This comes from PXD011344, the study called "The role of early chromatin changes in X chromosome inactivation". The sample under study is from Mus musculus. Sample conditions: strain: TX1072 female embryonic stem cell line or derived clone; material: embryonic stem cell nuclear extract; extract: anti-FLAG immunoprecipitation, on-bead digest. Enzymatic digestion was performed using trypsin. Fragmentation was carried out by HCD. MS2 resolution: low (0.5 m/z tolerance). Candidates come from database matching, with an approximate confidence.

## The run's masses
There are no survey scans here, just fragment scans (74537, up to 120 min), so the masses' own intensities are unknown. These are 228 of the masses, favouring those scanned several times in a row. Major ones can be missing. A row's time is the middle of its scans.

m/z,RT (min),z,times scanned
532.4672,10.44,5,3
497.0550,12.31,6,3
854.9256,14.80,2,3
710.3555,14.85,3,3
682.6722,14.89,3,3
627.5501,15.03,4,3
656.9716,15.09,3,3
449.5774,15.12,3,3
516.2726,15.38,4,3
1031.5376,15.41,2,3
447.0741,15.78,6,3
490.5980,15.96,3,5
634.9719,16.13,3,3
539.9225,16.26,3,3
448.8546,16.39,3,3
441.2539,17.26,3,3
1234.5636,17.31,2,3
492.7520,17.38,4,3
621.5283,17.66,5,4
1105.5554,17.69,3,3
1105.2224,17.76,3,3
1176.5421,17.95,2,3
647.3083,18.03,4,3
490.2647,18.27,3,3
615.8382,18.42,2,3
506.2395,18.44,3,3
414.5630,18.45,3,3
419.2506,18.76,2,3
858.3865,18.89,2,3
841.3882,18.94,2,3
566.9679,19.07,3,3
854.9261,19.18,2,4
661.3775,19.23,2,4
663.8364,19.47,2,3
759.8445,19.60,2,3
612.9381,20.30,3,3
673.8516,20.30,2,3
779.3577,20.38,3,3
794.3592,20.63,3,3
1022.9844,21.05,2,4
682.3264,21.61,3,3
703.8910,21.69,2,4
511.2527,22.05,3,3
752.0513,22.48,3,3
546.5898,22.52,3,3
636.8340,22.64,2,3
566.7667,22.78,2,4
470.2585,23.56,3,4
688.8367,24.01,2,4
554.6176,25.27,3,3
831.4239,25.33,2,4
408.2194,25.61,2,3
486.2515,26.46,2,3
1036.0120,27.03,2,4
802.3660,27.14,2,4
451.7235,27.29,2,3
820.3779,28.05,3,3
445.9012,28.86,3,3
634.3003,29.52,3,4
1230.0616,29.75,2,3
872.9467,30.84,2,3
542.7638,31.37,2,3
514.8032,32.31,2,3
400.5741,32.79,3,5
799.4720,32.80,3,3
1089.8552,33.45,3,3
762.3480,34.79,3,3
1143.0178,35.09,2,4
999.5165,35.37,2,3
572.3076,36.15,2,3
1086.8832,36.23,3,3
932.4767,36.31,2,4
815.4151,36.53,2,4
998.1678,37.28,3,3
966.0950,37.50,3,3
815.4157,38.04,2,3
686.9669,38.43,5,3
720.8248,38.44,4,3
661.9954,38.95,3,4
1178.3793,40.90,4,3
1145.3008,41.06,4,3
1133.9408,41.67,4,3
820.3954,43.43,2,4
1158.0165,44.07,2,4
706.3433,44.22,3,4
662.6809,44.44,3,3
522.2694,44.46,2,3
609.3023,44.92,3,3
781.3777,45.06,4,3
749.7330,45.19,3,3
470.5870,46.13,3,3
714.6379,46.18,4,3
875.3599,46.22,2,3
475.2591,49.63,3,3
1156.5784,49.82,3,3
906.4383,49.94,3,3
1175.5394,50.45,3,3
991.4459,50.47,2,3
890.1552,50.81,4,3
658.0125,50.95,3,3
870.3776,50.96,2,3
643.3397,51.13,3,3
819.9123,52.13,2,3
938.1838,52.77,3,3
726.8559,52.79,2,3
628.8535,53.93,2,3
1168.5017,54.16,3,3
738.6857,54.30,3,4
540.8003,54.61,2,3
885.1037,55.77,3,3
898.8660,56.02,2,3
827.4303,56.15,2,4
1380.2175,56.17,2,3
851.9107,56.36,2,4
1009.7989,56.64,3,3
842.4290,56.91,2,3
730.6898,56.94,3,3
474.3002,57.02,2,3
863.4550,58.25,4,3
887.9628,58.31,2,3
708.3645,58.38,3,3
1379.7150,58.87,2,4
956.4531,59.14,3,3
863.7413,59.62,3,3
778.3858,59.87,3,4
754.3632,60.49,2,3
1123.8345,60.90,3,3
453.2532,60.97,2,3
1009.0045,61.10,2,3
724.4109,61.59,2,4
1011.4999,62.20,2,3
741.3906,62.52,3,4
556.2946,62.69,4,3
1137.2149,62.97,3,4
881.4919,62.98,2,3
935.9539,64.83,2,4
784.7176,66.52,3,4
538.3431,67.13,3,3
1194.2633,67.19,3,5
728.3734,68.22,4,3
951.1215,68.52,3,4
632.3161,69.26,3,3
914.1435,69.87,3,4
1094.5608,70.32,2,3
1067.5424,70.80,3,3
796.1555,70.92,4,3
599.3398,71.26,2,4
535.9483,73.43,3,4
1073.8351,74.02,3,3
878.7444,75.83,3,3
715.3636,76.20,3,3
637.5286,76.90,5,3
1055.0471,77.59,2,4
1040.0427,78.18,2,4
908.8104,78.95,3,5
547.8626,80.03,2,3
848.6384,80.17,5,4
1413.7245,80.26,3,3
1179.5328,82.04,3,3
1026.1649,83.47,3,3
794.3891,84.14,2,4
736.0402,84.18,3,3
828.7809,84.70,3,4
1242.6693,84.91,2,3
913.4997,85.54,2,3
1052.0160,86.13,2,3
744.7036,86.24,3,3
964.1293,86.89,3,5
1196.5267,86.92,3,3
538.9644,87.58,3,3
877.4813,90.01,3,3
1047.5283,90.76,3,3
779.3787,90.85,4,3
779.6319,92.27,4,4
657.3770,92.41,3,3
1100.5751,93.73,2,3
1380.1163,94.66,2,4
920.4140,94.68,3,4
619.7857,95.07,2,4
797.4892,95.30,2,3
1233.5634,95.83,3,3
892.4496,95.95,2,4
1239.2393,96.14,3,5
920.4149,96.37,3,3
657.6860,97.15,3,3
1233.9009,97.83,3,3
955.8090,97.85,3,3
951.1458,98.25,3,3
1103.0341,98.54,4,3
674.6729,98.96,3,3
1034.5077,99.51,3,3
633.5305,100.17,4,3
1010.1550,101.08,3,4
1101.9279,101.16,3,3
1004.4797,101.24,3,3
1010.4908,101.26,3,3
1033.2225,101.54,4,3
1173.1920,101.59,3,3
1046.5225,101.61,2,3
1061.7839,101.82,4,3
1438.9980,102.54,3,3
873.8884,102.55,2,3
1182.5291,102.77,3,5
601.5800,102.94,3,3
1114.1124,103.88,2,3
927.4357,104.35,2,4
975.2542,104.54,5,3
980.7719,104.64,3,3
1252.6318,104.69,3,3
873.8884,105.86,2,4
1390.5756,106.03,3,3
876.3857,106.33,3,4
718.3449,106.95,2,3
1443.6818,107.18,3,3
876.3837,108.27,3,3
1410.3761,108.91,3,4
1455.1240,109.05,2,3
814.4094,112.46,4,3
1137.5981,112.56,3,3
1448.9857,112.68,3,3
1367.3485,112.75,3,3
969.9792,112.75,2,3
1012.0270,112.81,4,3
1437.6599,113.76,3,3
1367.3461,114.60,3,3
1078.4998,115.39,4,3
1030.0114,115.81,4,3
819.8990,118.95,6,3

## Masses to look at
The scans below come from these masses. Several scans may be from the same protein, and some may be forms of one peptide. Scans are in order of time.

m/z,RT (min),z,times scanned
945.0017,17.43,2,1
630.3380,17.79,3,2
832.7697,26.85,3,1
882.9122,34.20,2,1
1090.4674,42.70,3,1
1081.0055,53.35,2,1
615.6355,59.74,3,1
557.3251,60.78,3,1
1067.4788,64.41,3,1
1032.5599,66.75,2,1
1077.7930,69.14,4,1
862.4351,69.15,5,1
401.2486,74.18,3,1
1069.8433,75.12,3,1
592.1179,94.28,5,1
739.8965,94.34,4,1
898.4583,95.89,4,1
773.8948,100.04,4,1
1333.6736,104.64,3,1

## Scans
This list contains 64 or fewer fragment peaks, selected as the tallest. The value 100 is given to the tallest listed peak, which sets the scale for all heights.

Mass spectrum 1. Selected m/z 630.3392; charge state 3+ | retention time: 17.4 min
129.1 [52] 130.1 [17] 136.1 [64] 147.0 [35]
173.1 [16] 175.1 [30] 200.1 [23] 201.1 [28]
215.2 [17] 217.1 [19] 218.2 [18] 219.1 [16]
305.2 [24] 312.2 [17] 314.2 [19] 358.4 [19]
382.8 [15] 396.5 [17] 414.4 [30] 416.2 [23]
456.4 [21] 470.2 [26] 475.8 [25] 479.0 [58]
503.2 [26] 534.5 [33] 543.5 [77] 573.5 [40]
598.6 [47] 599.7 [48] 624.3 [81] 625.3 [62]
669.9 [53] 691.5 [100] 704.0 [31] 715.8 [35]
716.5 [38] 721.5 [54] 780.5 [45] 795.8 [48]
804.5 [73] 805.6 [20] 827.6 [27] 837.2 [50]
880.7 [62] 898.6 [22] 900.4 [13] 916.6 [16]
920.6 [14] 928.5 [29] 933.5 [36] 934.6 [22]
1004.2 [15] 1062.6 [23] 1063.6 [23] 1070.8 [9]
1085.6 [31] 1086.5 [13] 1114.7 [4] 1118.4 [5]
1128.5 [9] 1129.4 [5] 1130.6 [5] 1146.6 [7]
Candidate peptides: {"KRLAETQEEISAEVSAK": "confident, 99%"}
What each peak is: 129.1 (y1-H2O), 147.0 (y1), 218.2 (y2), 305.2 (y3), 414.4 (b7++), 479.0 (b8++), 534.5 (b9-H2O++), 543.5 (b9++), 599.7 (b10++), 624.3 (parent-H2O+++), 669.9 (b12-H2O++), 691.5 (y7), 804.5 (y8), 805.6 (y8 13C), 827.6 (b15-H2O++ or b7), 933.5 (y9), 934.6 (y9 13C), 1062.6 (y10), 1085.6 (b9), 1086.5 (b9 13C)

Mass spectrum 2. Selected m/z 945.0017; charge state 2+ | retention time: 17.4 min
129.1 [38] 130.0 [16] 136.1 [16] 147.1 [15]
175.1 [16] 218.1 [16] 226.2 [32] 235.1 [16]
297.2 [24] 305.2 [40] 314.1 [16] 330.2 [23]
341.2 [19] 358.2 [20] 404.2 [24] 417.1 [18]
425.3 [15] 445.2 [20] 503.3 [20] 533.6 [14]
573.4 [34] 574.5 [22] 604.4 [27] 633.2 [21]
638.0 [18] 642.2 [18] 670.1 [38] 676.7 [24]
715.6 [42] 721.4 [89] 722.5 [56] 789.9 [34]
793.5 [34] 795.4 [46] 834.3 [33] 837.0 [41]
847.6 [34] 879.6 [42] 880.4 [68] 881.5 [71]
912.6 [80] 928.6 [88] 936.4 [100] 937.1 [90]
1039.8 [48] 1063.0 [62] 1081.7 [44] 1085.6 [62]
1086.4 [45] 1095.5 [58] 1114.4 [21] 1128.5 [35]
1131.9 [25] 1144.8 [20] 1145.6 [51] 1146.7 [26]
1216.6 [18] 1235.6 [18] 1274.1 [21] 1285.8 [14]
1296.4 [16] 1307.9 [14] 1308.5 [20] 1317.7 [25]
Same neutral mass as scan 1, in a different charge state and at about the same time. The peaks in common include that scan's b9, y1, y2 and y3.
Candidate peptides: {"KRLAETQEEISAEVSAK": "confident, 99%"}
What each peak is: 129.1 (y1-H2O), 147.1 (y1), 218.1 (y2), 305.2 (y3), 404.2 (y4), 604.4 (y6), 936.4 (parent-H2O++), 1085.6 (b9), 1285.8 (b11)

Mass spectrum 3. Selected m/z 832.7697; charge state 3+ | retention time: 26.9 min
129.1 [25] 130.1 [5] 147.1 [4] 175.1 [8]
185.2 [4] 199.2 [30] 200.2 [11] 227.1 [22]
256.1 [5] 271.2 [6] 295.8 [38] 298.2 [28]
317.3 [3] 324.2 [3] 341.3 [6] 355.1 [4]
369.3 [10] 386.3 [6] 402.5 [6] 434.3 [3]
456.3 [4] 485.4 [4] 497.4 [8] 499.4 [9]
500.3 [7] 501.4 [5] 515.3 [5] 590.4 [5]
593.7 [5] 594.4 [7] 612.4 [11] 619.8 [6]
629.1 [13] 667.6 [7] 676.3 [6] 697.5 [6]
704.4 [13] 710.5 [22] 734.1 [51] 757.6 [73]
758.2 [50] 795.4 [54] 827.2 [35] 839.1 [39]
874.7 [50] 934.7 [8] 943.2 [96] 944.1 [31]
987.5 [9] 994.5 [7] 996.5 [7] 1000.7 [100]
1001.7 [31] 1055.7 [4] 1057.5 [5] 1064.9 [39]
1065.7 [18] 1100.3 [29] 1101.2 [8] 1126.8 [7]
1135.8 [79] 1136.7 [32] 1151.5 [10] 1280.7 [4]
Candidate peptides: {"IIAAKDHASIQMNVAEVDRTTGR": "confident, 99%"}
What each peak is: 175.1 (y1), 199.2 (a2), 227.1 (b2), 295.8 (y5++), 298.2 (b3), 369.3 (b4), 434.3 (y4), 497.4 (b5), 590.4 (y5), 594.4 (b6-H2O), 612.4 (b6), 629.1 (y17+++), 667.6 (y18+++), 697.5 (b13++), 704.4 (y19-H2O+++ or y19-NH3+++), 710.5 (y19+++), 734.1 (y20+++), 757.6 (y21+++), 795.4 (y14++), 827.2 (parent-H2O+++), 839.1 (y15++), 874.7 (y16++), 943.2 (y17++), 987.5 (y9-NH3), 1000.7 (y18++), 1055.7 (y19-H2O++), 1064.9 (y19++), 1100.3 (y20++), 1135.8 (y21++)

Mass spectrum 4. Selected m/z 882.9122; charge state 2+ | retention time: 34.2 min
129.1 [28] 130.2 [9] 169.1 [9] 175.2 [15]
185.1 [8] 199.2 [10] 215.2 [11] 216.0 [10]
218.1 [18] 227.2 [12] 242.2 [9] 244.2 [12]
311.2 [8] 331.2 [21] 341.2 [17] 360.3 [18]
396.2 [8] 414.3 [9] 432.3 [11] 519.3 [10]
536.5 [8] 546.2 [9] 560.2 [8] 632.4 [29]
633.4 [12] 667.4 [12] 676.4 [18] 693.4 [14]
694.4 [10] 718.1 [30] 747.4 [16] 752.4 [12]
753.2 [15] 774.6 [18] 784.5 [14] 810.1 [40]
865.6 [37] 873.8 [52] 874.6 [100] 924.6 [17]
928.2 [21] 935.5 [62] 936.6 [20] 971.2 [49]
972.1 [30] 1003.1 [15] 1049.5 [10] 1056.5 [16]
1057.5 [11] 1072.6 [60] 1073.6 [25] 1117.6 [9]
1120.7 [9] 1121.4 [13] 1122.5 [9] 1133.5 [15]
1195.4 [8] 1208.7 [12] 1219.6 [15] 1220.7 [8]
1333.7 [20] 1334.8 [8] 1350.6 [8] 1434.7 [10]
Candidate peptides: {"NCLTNFHGMDLTRDK": "confident, 99%"}
What each peak is: 129.1 (y1-H2O), 218.1 (b2), 244.2 (y2-H2O), 331.2 (b3), 414.3 (b4-H2O), 432.3 (b4), 519.3 (y4), 546.2 (b5), 632.4 (y5), 633.4 (y5 13C), 667.4 (y11++), 676.4 (b6-NH3), 693.4 (b6), 718.1 (y12++), 747.4 (y6), 752.4 (b13++), 774.6 (y13++), 810.1 (b14++), 873.8 (parent-H2O++), 935.5 (y8), 936.6 (y8 13C), 1072.6 (y9), 1073.6 (y9 13C), 1133.5 (b10), 1219.6 (y10), 1220.7 (y10 13C), 1333.7 (y11), 1334.8 (y11 13C), 1434.7 (y12)

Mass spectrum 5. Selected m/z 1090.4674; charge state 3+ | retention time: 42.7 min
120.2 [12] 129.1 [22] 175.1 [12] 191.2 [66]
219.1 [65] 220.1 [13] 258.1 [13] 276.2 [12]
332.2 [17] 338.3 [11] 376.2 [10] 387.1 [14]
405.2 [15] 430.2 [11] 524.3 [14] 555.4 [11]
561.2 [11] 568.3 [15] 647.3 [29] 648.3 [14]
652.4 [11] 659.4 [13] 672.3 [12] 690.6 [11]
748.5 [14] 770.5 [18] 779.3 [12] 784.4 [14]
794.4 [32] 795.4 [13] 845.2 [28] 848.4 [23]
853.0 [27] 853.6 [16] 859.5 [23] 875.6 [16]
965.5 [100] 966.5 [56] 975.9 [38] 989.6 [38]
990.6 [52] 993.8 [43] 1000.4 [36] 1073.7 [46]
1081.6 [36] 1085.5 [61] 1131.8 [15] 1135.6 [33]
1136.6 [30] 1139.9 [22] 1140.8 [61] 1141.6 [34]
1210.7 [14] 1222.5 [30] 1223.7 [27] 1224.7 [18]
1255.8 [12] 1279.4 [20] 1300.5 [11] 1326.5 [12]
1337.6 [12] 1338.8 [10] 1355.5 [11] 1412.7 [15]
Candidate peptides: {"AFLDGDADAHQNNSTSSNSDSGIGNFNQEEK": "confident, 99%"}
What each peak is: 120.2 (Imm-F), 129.1 (y1-H2O), 191.2 (a2), 219.1 (b2), 276.2 (y2), 332.2 (b3), 387.1 (y3-H2O), 405.2 (y3), 568.3 (y10++), 647.3 (y5), 648.3 (y5 13C), 672.3 (b7-H2O), 779.3 (b15++), 794.4 (y6), 795.4 (y6 13C), 965.5 (y8), 966.5 (y8 13C), 1135.6 (y10), 1136.6 (y10 13C), 1222.5 (y11), 1223.7 (y11 13C), 1255.8 (b12), 1326.5 (y25++), 1337.6 (y12), 1338.8 (y12 13C)

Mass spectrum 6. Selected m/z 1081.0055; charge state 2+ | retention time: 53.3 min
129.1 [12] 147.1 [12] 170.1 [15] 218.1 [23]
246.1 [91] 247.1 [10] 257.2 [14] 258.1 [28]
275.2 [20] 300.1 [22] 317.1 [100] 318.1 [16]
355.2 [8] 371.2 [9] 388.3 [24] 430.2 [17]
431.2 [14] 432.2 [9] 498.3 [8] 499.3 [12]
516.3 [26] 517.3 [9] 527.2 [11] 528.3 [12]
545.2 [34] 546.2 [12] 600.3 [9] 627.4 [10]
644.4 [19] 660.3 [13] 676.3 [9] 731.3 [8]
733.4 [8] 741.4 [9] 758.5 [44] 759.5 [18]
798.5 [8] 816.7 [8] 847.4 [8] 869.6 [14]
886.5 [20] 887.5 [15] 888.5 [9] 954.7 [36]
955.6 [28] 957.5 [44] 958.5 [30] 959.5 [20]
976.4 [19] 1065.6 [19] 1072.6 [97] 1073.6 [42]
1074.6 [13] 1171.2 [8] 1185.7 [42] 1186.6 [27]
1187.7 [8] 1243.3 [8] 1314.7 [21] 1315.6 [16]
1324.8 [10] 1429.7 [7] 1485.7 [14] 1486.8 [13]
Candidate peptides: {"NMALDMGNEIDAQNQQIQK": "confident, 99%"}
What each peak is: 129.1 (y1-H2O), 147.1 (y1), 218.1 (a2), 246.1 (b2), 257.2 (y2-H2O), 258.1 (y2-NH3), 275.2 (y2), 300.1 (b3-NH3), 317.1 (b3), 371.2 (y3-NH3), 388.3 (y3), 430.2 (b4), 498.3 (y4-H2O), 499.3 (y4-NH3), 516.3 (y4), 527.2 (b5-H2O), 528.3 (b5-NH3), 545.2 (b5), 546.2 (b5 13C), 627.4 (y5-NH3), 644.4 (y5), 676.3 (b6), 733.4 (b7), 741.4 (y6-NH3), 758.5 (y6), 759.5 (y6 13C), 847.4 (b8), 869.6 (y7-NH3), 886.5 (y7), 887.5 (y7 13C), 957.5 (y8), 958.5 (y8 13C), 976.4 (b9), 1072.6 (y9), 1073.6 (y9 13C), 1185.7 (y10), 1186.6 (y10 13C), 1314.7 (y11), 1315.6 (y11 13C), 1485.7 (y13), 1486.8 (y13 13C)

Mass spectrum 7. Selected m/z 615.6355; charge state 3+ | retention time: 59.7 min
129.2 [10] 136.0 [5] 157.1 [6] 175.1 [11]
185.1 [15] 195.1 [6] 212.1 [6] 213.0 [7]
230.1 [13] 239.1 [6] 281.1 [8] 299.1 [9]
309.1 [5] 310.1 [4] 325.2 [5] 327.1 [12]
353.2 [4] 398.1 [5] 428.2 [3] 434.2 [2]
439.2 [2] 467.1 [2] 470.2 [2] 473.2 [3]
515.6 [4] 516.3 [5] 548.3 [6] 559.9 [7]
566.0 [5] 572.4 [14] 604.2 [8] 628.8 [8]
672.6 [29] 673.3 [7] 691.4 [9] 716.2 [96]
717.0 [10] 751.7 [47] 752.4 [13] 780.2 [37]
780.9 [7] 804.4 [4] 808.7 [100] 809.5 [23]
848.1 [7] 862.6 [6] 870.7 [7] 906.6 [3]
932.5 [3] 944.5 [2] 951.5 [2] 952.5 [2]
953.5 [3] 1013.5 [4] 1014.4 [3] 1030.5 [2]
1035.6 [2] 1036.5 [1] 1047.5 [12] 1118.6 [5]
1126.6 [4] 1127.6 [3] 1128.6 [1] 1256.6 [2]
Candidate peptides: {"DNGGASSILYRYPFER": "confident, 99%"}
What each peak is: 136.0 (Imm-Y), 157.1 (y1-H2O), 175.1 (y1), 212.1 (b2-H2O), 213.0 (b2-NH3), 230.1 (b2), 327.1 (b4-NH3), 398.1 (b5-NH3), 548.3 (y4), 572.4 (y8++), 628.8 (y9++), 672.6 (y10++), 716.2 (y11++), 751.7 (y12++), 780.2 (y13++), 808.7 (y14++), 1013.5 (y7-NH3), 1014.4 (y7-NH3 13C), 1030.5 (y7), 1126.6 (y8-NH3), 1127.6 (y8-NH3 13C), 1256.6 (y9)

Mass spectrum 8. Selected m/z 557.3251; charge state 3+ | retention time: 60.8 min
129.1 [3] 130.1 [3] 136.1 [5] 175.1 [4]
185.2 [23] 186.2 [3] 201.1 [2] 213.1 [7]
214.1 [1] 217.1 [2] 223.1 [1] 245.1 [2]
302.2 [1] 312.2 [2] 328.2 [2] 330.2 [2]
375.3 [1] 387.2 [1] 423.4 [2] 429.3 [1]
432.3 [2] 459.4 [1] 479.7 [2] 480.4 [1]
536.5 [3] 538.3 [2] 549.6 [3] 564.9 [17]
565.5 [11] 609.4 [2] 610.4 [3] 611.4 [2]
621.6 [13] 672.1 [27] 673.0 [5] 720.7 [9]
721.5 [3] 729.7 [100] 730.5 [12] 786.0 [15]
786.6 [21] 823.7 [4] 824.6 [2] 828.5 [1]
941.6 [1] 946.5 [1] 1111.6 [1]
Candidate peptides: {"VLDTLGLLRQEAVSR": "confident, 99%"}
What each peak is: 175.1 (y1), 185.2 (a2), 213.1 (b2), 328.2 (b3), 432.3 (y4), 479.7 (y8++), 536.5 (y9++), 564.9 (y10++), 621.6 (y11++), 672.1 (y12++), 720.7 (y13-H2O++), 729.7 (y13++), 786.0 (y14++)

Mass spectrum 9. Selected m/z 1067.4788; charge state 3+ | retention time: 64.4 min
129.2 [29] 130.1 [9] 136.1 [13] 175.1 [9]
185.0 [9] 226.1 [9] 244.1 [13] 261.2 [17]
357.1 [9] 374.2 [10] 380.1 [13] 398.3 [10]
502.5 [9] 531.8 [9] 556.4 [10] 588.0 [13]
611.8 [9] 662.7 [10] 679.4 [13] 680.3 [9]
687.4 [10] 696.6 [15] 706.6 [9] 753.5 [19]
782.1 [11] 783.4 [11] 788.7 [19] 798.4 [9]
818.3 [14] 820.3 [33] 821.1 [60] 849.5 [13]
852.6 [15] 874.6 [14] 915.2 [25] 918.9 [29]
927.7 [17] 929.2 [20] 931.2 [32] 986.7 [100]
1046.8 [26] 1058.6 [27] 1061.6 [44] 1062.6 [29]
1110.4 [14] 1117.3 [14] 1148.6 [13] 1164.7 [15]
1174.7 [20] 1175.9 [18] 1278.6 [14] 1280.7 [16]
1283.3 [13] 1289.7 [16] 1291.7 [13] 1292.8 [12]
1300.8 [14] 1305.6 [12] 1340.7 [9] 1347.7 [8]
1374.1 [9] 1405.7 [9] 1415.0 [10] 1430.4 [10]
Candidate peptides: {"GADPSGDSEGHEQGFYLYDLGSTHGTFLNK selected as M+1": "likely, 80%", "GADPSGDSEGHEQ(+0.98)GFYLYDLGSTHGTFLNK": "unlikely, 5%"}
The 1 Da shift has two readings: isotope or deamidation.
What each peak is under the best match: 129.2 (b2), 136.1 (Imm-Y), 226.1 (b3-H2O), 244.1 (b3), 261.2 (y2), 374.2 (y3), 588.0 (y11++), 679.4 (y6), 687.4 (b8), 783.4 (y14++), 798.4 (b9-H2O or y7-H2O), 874.6 (b17++), 1061.6 (y10), 1062.6 (y10 13C), 1174.7 (y11), 1175.9 (y11 13C), 1280.7 (b25-H2O++), 1289.7 (y12), 1291.7 (y23-H2O++), 1300.8 (y23++), 1430.4 (y26++)

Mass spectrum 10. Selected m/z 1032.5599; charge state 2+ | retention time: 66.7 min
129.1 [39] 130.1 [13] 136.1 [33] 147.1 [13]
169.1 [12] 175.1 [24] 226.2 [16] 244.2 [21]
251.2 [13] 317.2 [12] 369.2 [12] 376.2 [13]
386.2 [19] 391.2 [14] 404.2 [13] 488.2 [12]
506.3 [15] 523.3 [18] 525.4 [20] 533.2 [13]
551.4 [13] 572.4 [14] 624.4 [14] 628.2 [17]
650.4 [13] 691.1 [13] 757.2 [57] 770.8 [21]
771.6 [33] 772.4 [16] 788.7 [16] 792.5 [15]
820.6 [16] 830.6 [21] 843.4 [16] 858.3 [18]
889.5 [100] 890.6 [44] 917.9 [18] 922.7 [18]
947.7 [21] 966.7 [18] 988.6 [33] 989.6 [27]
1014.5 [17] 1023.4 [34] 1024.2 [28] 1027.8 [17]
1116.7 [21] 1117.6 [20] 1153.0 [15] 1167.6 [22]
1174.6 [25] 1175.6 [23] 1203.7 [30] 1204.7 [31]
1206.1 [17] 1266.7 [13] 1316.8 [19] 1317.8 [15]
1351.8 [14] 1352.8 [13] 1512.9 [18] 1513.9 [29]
Candidate peptides: {"MANSFPVLSKVPGYGLQVR selected as M+1": "confident, 99%"}
What each peak is: 136.1 (Imm-Y), 175.1 (a2 or y1), 317.2 (b3), 376.2 (a4), 386.2 (b4-H2O), 404.2 (b4), 523.3 (a5), 533.2 (b5-H2O), 551.4 (b5), 572.4 (y5), 757.2 (y14++), 792.5 (y7), 830.6 (y15++), 843.4 (b8-NH3), 889.5 (y8), 890.6 (y8 13C), 966.7 (y18++), 988.6 (y9), 1023.4 (parent-H2O++), 1116.7 (y10), 1174.6 (b11), 1203.7 (y11), 1316.8 (y12), 1317.8 (y12 13C), 1512.9 (y14)

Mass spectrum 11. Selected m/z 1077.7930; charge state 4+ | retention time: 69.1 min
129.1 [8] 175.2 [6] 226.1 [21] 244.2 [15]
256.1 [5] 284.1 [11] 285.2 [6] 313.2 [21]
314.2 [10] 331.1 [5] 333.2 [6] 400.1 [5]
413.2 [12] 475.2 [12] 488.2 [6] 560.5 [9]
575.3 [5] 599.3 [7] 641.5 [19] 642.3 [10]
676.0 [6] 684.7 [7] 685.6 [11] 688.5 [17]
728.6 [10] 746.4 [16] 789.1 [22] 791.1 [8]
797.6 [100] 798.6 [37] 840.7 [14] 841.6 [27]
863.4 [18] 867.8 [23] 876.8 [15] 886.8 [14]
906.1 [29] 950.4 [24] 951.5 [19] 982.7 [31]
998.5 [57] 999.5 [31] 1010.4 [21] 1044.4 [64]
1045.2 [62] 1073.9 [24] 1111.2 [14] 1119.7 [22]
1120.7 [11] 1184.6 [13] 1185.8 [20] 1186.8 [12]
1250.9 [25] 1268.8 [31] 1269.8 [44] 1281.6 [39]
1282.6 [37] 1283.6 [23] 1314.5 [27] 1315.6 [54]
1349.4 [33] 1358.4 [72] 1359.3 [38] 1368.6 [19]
Candidate peptides: {"FIREVTPYIKKPSLVSDLPWEGASPQSPSFSGSEDSGSPK selected as M+1": "probable, 85%"}
What each peak is: 129.1 (y1-H2O), 226.1 (y2-H2O), 244.2 (y2), 313.2 (y3-H2O), 331.1 (y3), 400.1 (b3-NH3), 475.2 (y5), 560.5 (b9++), 641.5 (y13++), 684.7 (y14++), 688.5 (b11++), 746.4 (b6), 791.1 (b20+++), 797.6 (y16++), 863.4 (y9), 876.8 (b23+++ or y18++), 886.8 (b15++), 950.4 (y10), 1044.4 (b18++), 1111.2 (y22++), 1119.7 (b9), 1120.7 (b9 13C), 1184.6 (y12), 1185.8 (b20++), 1268.8 (y25++), 1269.8 (b22-H2O++), 1281.6 (y13), 1282.6 (y13 13C), 1314.5 (b23++), 1368.6 (y14)

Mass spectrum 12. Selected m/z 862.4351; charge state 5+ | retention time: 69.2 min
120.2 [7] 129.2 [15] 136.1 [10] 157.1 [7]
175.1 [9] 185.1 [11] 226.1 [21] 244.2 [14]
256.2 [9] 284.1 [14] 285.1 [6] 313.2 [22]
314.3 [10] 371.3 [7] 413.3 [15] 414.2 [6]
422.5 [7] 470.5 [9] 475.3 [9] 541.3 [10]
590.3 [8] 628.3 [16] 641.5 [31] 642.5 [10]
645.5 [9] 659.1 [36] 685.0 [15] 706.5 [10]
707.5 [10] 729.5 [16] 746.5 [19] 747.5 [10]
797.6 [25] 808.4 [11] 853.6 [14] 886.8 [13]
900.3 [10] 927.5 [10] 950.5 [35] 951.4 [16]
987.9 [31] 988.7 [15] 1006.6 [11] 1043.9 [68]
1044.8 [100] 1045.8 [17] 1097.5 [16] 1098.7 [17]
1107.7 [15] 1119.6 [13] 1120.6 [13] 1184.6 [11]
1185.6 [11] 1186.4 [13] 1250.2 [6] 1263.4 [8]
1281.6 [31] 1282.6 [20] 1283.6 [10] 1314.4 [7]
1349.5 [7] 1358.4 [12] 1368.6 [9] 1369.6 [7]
Candidate peptides: {"FIREVTPYIKKPSLVSDLPWEGASPQSPSFSGSEDSGSPK selected as M+1": "probable, 95%", "FIREVTPYIKKPSLVSDLPWEGASPQ(+0.98)SPSFSGSEDSGSPK": "unlikely, 5%"}
The 1 Da shift has two readings: isotope or deamidation.
What each peak is under the best match: 129.2 (y1-H2O), 136.1 (Imm-Y), 157.1 (y3-H2O++), 226.1 (y2-H2O), 244.2 (y2), 313.2 (y3-H2O), 371.3 (y4-NH3), 422.5 (b7++), 475.3 (y5), 590.3 (y6), 628.3 (b5-NH3), 641.5 (y13++), 645.5 (b5), 685.0 (y14++), 729.5 (b6-NH3), 746.5 (b6), 747.5 (b6 13C), 797.6 (y16++), 886.8 (b15++), 950.5 (y10), 951.4 (y10 13C), 987.9 (b17++), 1006.6 (b8), 1043.9 (b18++), 1097.5 (y11), 1119.6 (b9), 1184.6 (y12), 1250.2 (b21++), 1281.6 (y13), 1282.6 (y13 13C), 1314.4 (b23++), 1368.6 (y14), 1369.6 (y14 13C)

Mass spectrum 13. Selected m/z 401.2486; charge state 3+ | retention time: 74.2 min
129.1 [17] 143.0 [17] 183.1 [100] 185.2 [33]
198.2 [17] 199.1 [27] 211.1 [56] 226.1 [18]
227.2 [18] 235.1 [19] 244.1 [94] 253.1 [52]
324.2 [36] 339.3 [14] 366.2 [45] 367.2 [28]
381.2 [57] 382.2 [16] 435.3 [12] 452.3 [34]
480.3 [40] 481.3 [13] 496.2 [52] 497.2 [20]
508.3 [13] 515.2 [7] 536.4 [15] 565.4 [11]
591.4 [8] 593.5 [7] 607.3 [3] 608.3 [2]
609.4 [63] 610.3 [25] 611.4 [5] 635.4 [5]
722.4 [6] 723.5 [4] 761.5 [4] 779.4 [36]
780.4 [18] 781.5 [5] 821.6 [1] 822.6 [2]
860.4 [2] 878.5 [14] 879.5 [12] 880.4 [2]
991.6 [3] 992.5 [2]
Candidate peptides: {"IPVGDIIIHPK": "probable, 95%"}
What each peak is: 129.1 (y1-H2O), 183.1 (a2), 211.1 (b2), 226.1 (y2-H2O), 244.1 (y2), 381.2 (y3), 382.2 (y3 13C), 496.2 (y9++), 607.3 (y5), 821.6 (b8), 991.6 (y9)

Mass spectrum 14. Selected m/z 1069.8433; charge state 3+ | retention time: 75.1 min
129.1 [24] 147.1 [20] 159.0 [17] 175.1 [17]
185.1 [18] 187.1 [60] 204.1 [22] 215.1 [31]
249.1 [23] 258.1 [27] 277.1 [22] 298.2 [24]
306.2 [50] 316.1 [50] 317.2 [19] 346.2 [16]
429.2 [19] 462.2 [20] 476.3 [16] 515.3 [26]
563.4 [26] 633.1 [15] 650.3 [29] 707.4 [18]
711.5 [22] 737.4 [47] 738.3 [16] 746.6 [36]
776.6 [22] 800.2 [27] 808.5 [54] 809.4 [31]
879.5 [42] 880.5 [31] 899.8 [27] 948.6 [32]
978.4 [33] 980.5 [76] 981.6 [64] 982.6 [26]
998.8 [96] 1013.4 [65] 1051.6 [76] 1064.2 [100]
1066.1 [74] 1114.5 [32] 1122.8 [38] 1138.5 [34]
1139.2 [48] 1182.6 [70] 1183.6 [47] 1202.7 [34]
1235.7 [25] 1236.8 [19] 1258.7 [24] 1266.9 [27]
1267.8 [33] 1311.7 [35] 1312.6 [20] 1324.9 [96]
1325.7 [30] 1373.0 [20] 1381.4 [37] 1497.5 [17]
Candidate peptides: {"TITMLDEQGEQLNRIEEGMDQINKDMR": "probable, 90%"}
What each peak is: 175.1 (y1), 187.1 (a2), 215.1 (b2), 298.2 (b3-H2O), 306.2 (y2), 316.1 (b3), 429.2 (b4-H2O), 737.4 (b13++), 776.6 (y6), 998.8 (y25+++), 1064.2 (parent-H2O+++), 1138.5 (y19++), 1202.7 (y20++), 1266.9 (y21++), 1324.9 (y22++), 1381.4 (y23++), 1497.5 (y25++)

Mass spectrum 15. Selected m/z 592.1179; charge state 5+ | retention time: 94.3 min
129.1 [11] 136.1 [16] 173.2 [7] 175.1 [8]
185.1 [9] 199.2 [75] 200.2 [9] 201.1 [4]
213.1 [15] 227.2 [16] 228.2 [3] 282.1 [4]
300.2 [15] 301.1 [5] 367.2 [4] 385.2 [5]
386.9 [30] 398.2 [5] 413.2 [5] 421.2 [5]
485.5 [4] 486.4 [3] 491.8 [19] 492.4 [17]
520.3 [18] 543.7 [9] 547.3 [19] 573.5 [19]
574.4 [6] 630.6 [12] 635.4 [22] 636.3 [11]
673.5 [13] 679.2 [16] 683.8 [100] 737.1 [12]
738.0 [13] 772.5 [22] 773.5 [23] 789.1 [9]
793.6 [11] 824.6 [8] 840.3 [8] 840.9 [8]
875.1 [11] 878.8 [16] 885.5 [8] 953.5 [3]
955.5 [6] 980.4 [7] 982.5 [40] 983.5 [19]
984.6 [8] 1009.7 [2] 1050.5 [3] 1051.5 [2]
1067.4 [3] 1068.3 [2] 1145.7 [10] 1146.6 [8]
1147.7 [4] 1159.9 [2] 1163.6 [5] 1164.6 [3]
Candidate peptides: {"LIPDSIGKDIEKACQSIYPLHDVFVR": "confident, 99%"}
What each peak is: 136.1 (Imm-Y), 175.1 (y1), 199.2 (a2), 227.2 (b2), 386.9 (y6++), 491.8 (y8++), 520.3 (y4), 573.5 (y9++), 635.4 (y5), 636.3 (y5 13C), 673.5 (y11++ or y17+++), 772.5 (y6), 773.5 (y20+++), 789.1 (y13++), 824.6 (y14++ or b8), 840.3 (y22+++ or b23-H2O+++), 878.8 (y23+++), 885.5 (y7), 982.5 (y8), 983.5 (y8 13C), 1145.7 (y9), 1146.6 (y9 13C), 1163.6 (b11-H2O)

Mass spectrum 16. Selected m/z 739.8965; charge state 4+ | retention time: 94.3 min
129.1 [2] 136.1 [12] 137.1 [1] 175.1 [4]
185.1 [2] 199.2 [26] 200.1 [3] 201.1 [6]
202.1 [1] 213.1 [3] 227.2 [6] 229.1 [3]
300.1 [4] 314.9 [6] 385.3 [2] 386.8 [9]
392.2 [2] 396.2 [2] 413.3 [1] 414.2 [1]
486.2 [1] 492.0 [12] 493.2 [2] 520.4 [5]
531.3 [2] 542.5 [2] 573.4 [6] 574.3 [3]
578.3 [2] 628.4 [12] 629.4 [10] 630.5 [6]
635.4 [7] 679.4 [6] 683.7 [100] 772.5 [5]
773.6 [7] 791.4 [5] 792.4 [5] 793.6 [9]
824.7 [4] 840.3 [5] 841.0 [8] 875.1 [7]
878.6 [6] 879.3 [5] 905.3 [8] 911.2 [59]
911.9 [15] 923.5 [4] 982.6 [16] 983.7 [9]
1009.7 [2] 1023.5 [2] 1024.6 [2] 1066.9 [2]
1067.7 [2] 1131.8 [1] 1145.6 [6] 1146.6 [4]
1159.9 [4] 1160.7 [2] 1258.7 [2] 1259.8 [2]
Same neutral mass as scan 15, at another charge and at about the same time. Recurring here: that scan's y4, y5, y6, y6++, y8, y8++, y9 and y9++.
Candidate peptides: {"LIPDSIGKDIEKACQSIYPLHDVFVR": "confident, 99%"}
What each peak is: 136.1 (Imm-Y), 175.1 (y1), 199.2 (a2), 227.2 (b2), 386.8 (y6++), 492.0 (y8++), 520.4 (y4), 573.4 (y9++), 635.4 (y5), 772.5 (y6), 911.2 (y24+++), 982.6 (y8), 983.7 (y8 13C), 1009.7 (y17++), 1145.6 (y9), 1146.6 (y9 13C), 1159.9 (y20++), 1258.7 (y10), 1259.8 (y10 13C)

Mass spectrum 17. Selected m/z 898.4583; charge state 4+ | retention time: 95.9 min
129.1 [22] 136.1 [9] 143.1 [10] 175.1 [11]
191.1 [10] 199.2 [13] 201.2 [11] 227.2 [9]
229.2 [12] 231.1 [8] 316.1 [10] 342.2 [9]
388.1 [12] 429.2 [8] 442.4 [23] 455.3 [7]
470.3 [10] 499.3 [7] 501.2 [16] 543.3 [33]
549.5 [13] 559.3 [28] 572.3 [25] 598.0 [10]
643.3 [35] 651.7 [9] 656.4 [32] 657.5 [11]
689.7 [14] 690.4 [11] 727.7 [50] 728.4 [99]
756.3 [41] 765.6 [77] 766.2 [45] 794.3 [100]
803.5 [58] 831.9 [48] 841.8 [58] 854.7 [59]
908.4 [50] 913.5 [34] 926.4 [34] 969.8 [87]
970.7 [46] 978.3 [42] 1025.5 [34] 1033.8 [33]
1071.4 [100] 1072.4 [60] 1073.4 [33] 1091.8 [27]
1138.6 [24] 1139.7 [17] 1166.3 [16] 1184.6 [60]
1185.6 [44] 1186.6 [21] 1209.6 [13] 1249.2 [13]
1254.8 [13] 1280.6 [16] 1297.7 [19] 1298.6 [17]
Candidate peptides: {"LDGGRQQWRPVLMAVTEKDLLLYDCMPWTR": "confident, 99%"}
What each peak is: 136.1 (Imm-Y), 175.1 (y1), 201.2 (a2), 229.2 (b2), 499.3 (b5), 549.5 (b9++), 559.3 (y4), 598.0 (b10++), 689.7 (b18+++), 690.4 (y5), 765.6 (b20+++), 803.5 (b21+++), 854.7 (b15++), 908.4 (y7), 969.8 (b17++), 1033.8 (b18++), 1071.4 (y8), 1072.4 (y8 13C), 1138.6 (b20-H2O++), 1184.6 (y9), 1185.6 (y9 13C), 1280.6 (y10-NH3), 1297.7 (y10), 1298.6 (y10 13C)

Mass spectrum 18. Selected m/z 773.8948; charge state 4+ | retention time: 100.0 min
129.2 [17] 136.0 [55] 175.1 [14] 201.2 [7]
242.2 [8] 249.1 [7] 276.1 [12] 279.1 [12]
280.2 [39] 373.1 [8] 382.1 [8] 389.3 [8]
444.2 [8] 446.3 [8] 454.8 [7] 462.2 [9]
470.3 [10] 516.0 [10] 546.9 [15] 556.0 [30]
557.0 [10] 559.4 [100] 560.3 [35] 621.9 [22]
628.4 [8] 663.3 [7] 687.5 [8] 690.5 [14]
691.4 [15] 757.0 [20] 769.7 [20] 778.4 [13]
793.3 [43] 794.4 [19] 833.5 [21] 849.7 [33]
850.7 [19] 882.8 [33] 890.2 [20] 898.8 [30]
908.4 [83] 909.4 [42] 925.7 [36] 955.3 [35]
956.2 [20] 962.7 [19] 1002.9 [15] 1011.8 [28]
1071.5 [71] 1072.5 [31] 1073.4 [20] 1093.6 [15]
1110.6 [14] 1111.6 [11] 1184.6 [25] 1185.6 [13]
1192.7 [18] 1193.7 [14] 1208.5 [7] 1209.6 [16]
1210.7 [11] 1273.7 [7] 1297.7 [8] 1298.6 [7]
Compared with scan 17, the neutral mass is about 498.25 Da lighter. Recurring here: that scan's y1, y4, y5, y7, y8, y9 and y10.
Candidate peptides: {"QQWRPVLMAVTEKDLLLYDCMPWTR": "confident, 99%"}
What each peak is: 136.0 (Imm-Y), 175.1 (y1), 276.1 (y2), 280.2 (y4++), 444.2 (y3-H2O), 462.2 (y3), 559.4 (y4), 560.3 (y4 13C), 690.5 (y5), 769.7 (parent-H2O++++), 778.4 (b6-NH3), 793.3 (y6), 794.4 (y6 13C), 898.8 (b15++), 908.4 (y7), 909.4 (y7 13C), 955.3 (b16++), 1011.8 (b17++), 1071.5 (y8), 1072.5 (y8 13C), 1110.6 (b9), 1111.6 (b9 13C), 1184.6 (y9), 1185.6 (y9 13C), 1192.7 (b10-NH3), 1193.7 (b10-NH3 13C), 1209.6 (b10), 1210.7 (b10 13C), 1297.7 (y10), 1298.6 (y10 13C)

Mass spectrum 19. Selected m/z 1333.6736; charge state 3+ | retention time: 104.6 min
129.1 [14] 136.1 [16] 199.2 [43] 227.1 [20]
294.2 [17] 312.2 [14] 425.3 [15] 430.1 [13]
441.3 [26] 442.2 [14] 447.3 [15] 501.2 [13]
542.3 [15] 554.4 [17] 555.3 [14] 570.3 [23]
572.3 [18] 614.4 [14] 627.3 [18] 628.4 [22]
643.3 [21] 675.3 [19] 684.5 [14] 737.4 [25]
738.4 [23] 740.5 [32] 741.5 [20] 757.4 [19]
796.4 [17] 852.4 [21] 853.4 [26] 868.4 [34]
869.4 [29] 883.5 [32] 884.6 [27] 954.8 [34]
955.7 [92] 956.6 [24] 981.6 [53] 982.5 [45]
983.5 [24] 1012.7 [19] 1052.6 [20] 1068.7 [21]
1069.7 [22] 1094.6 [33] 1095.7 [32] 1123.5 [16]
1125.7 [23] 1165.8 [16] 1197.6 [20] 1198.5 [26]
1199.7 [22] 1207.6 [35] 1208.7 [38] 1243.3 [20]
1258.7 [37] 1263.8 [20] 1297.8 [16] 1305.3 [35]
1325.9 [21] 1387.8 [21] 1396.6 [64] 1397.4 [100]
Candidate peptides: {"IIPTLEEGLQLPSPTATSQLPLESDAVECLNYQHYK selected as M+1": "possible, 50%", "IIPTLEEGLQLPSPTATSQLPLESDAVECLN(+0.98)YQHYK": "unlikely, 10%", "IIPTLEEGLQLPSPTATSQ(+0.98)LPLESDAVECLNYQHYK": "unlikely, 10%", "IIPTLEEGLQ(+0.98)LPSPTATSQLPLESDAVECLNYQHYK": "unlikely, 5%"}
What each peak is under the best match: 129.1 (y1-H2O), 136.1 (Imm-Y), 199.2 (a2), 227.1 (b2), 425.3 (b4), 430.1 (y3-NH3), 447.3 (y3), 684.5 (y11++), 796.4 (b7), 852.4 (y6), 853.4 (b8), 954.8 (y16++), 1068.7 (y8 or y29+++), 1094.6 (b10), 1197.6 (y9), 1207.6 (b11), 1258.7 (b24++), 1396.6 (y25++)

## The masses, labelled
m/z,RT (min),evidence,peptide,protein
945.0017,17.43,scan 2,KRLAETQEEISAEVSAK,Luc7l
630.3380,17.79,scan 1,KRLAETQEEISAEVSAK,Luc7l
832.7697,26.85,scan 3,IIAAKDHASIQMNVAEVDRTTGR,Rps21
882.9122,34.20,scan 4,NCLTNFHGMDLTRDK,Rps3a
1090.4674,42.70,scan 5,AFLDGDADAHQNNSTSSNSDSGIGNFNQEEK,Rgs12
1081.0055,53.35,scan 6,NMALDMGNEIDAQNQQIQK,Snap23
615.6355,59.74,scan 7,DNGGASSILYRYPFER,Sntb2
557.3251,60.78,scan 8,VLDTLGLLRQEAVSR,Slc4a1ap
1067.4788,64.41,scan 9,GADPSGDSEGHEQGFYLYDLGSTHGTFLNK selected as M+1 (uncertain),Slc4a1ap
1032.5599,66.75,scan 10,MANSFPVLSKVPGYGLQVR selected as M+1,Cwc25
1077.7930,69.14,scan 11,FIREVTPYIKKPSLVSDLPWEGASPQSPSFSGSEDSGSPK selected as M+1,Sntb2
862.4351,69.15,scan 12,FIREVTPYIKKPSLVSDLPWEGASPQSPSFSGSEDSGSPK selected as M+1,Sntb2
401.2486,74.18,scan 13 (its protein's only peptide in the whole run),IPVGDIIIHPK,Prss45 (rests on one peptide)
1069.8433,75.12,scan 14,TITMLDEQGEQLNRIEEGMDQINKDMR,Snap23
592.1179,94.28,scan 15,LIPDSIGKDIEKACQSIYPLHDVFVR,Rps3a
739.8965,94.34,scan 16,LIPDSIGKDIEKACQSIYPLHDVFVR,Rps3a
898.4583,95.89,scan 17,LDGGRQQWRPVLMAVTEKDLLLYDCMPWTR,Sntb2
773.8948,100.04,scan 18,QQWRPVLMAVTEKDLLLYDCMPWTR,Sntb2
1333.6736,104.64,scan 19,IIPTLEEGLQLPSPTATSQLPLESDAVECLNYQHYK selected as M+1 (uncertain),"Hnrnpk, if the peptide is right"

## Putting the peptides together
- Scans 4, 15 and 16: 2 peptides of Small ribosomal subunit protein eS1 (Rps3a, P97351). These scans cover residues 95-109 and 188-213 of its 264 residues.
- Scans 6 and 14: 2 peptides of Synaptosomal-associated protein 23 (Snap23, O09044). These scans cover residues 41-67 and 167-185 of its 210 residues.
- Scans 7, 11, 12, 17 and 18: 4 peptides of Beta-2-syntrophin (Sntb2, Q61235). These scans cover residues 176-215, 318-347 and 452-467 of its 520 residues.
- Scans 8 and 9: 2 peptides of Solute carrier family 4 (anion exchanger), member 1, adaptor protein (Slc4a1ap, E9PX68). These scans cover residues 163-192 and 383-397 of its 744 residues.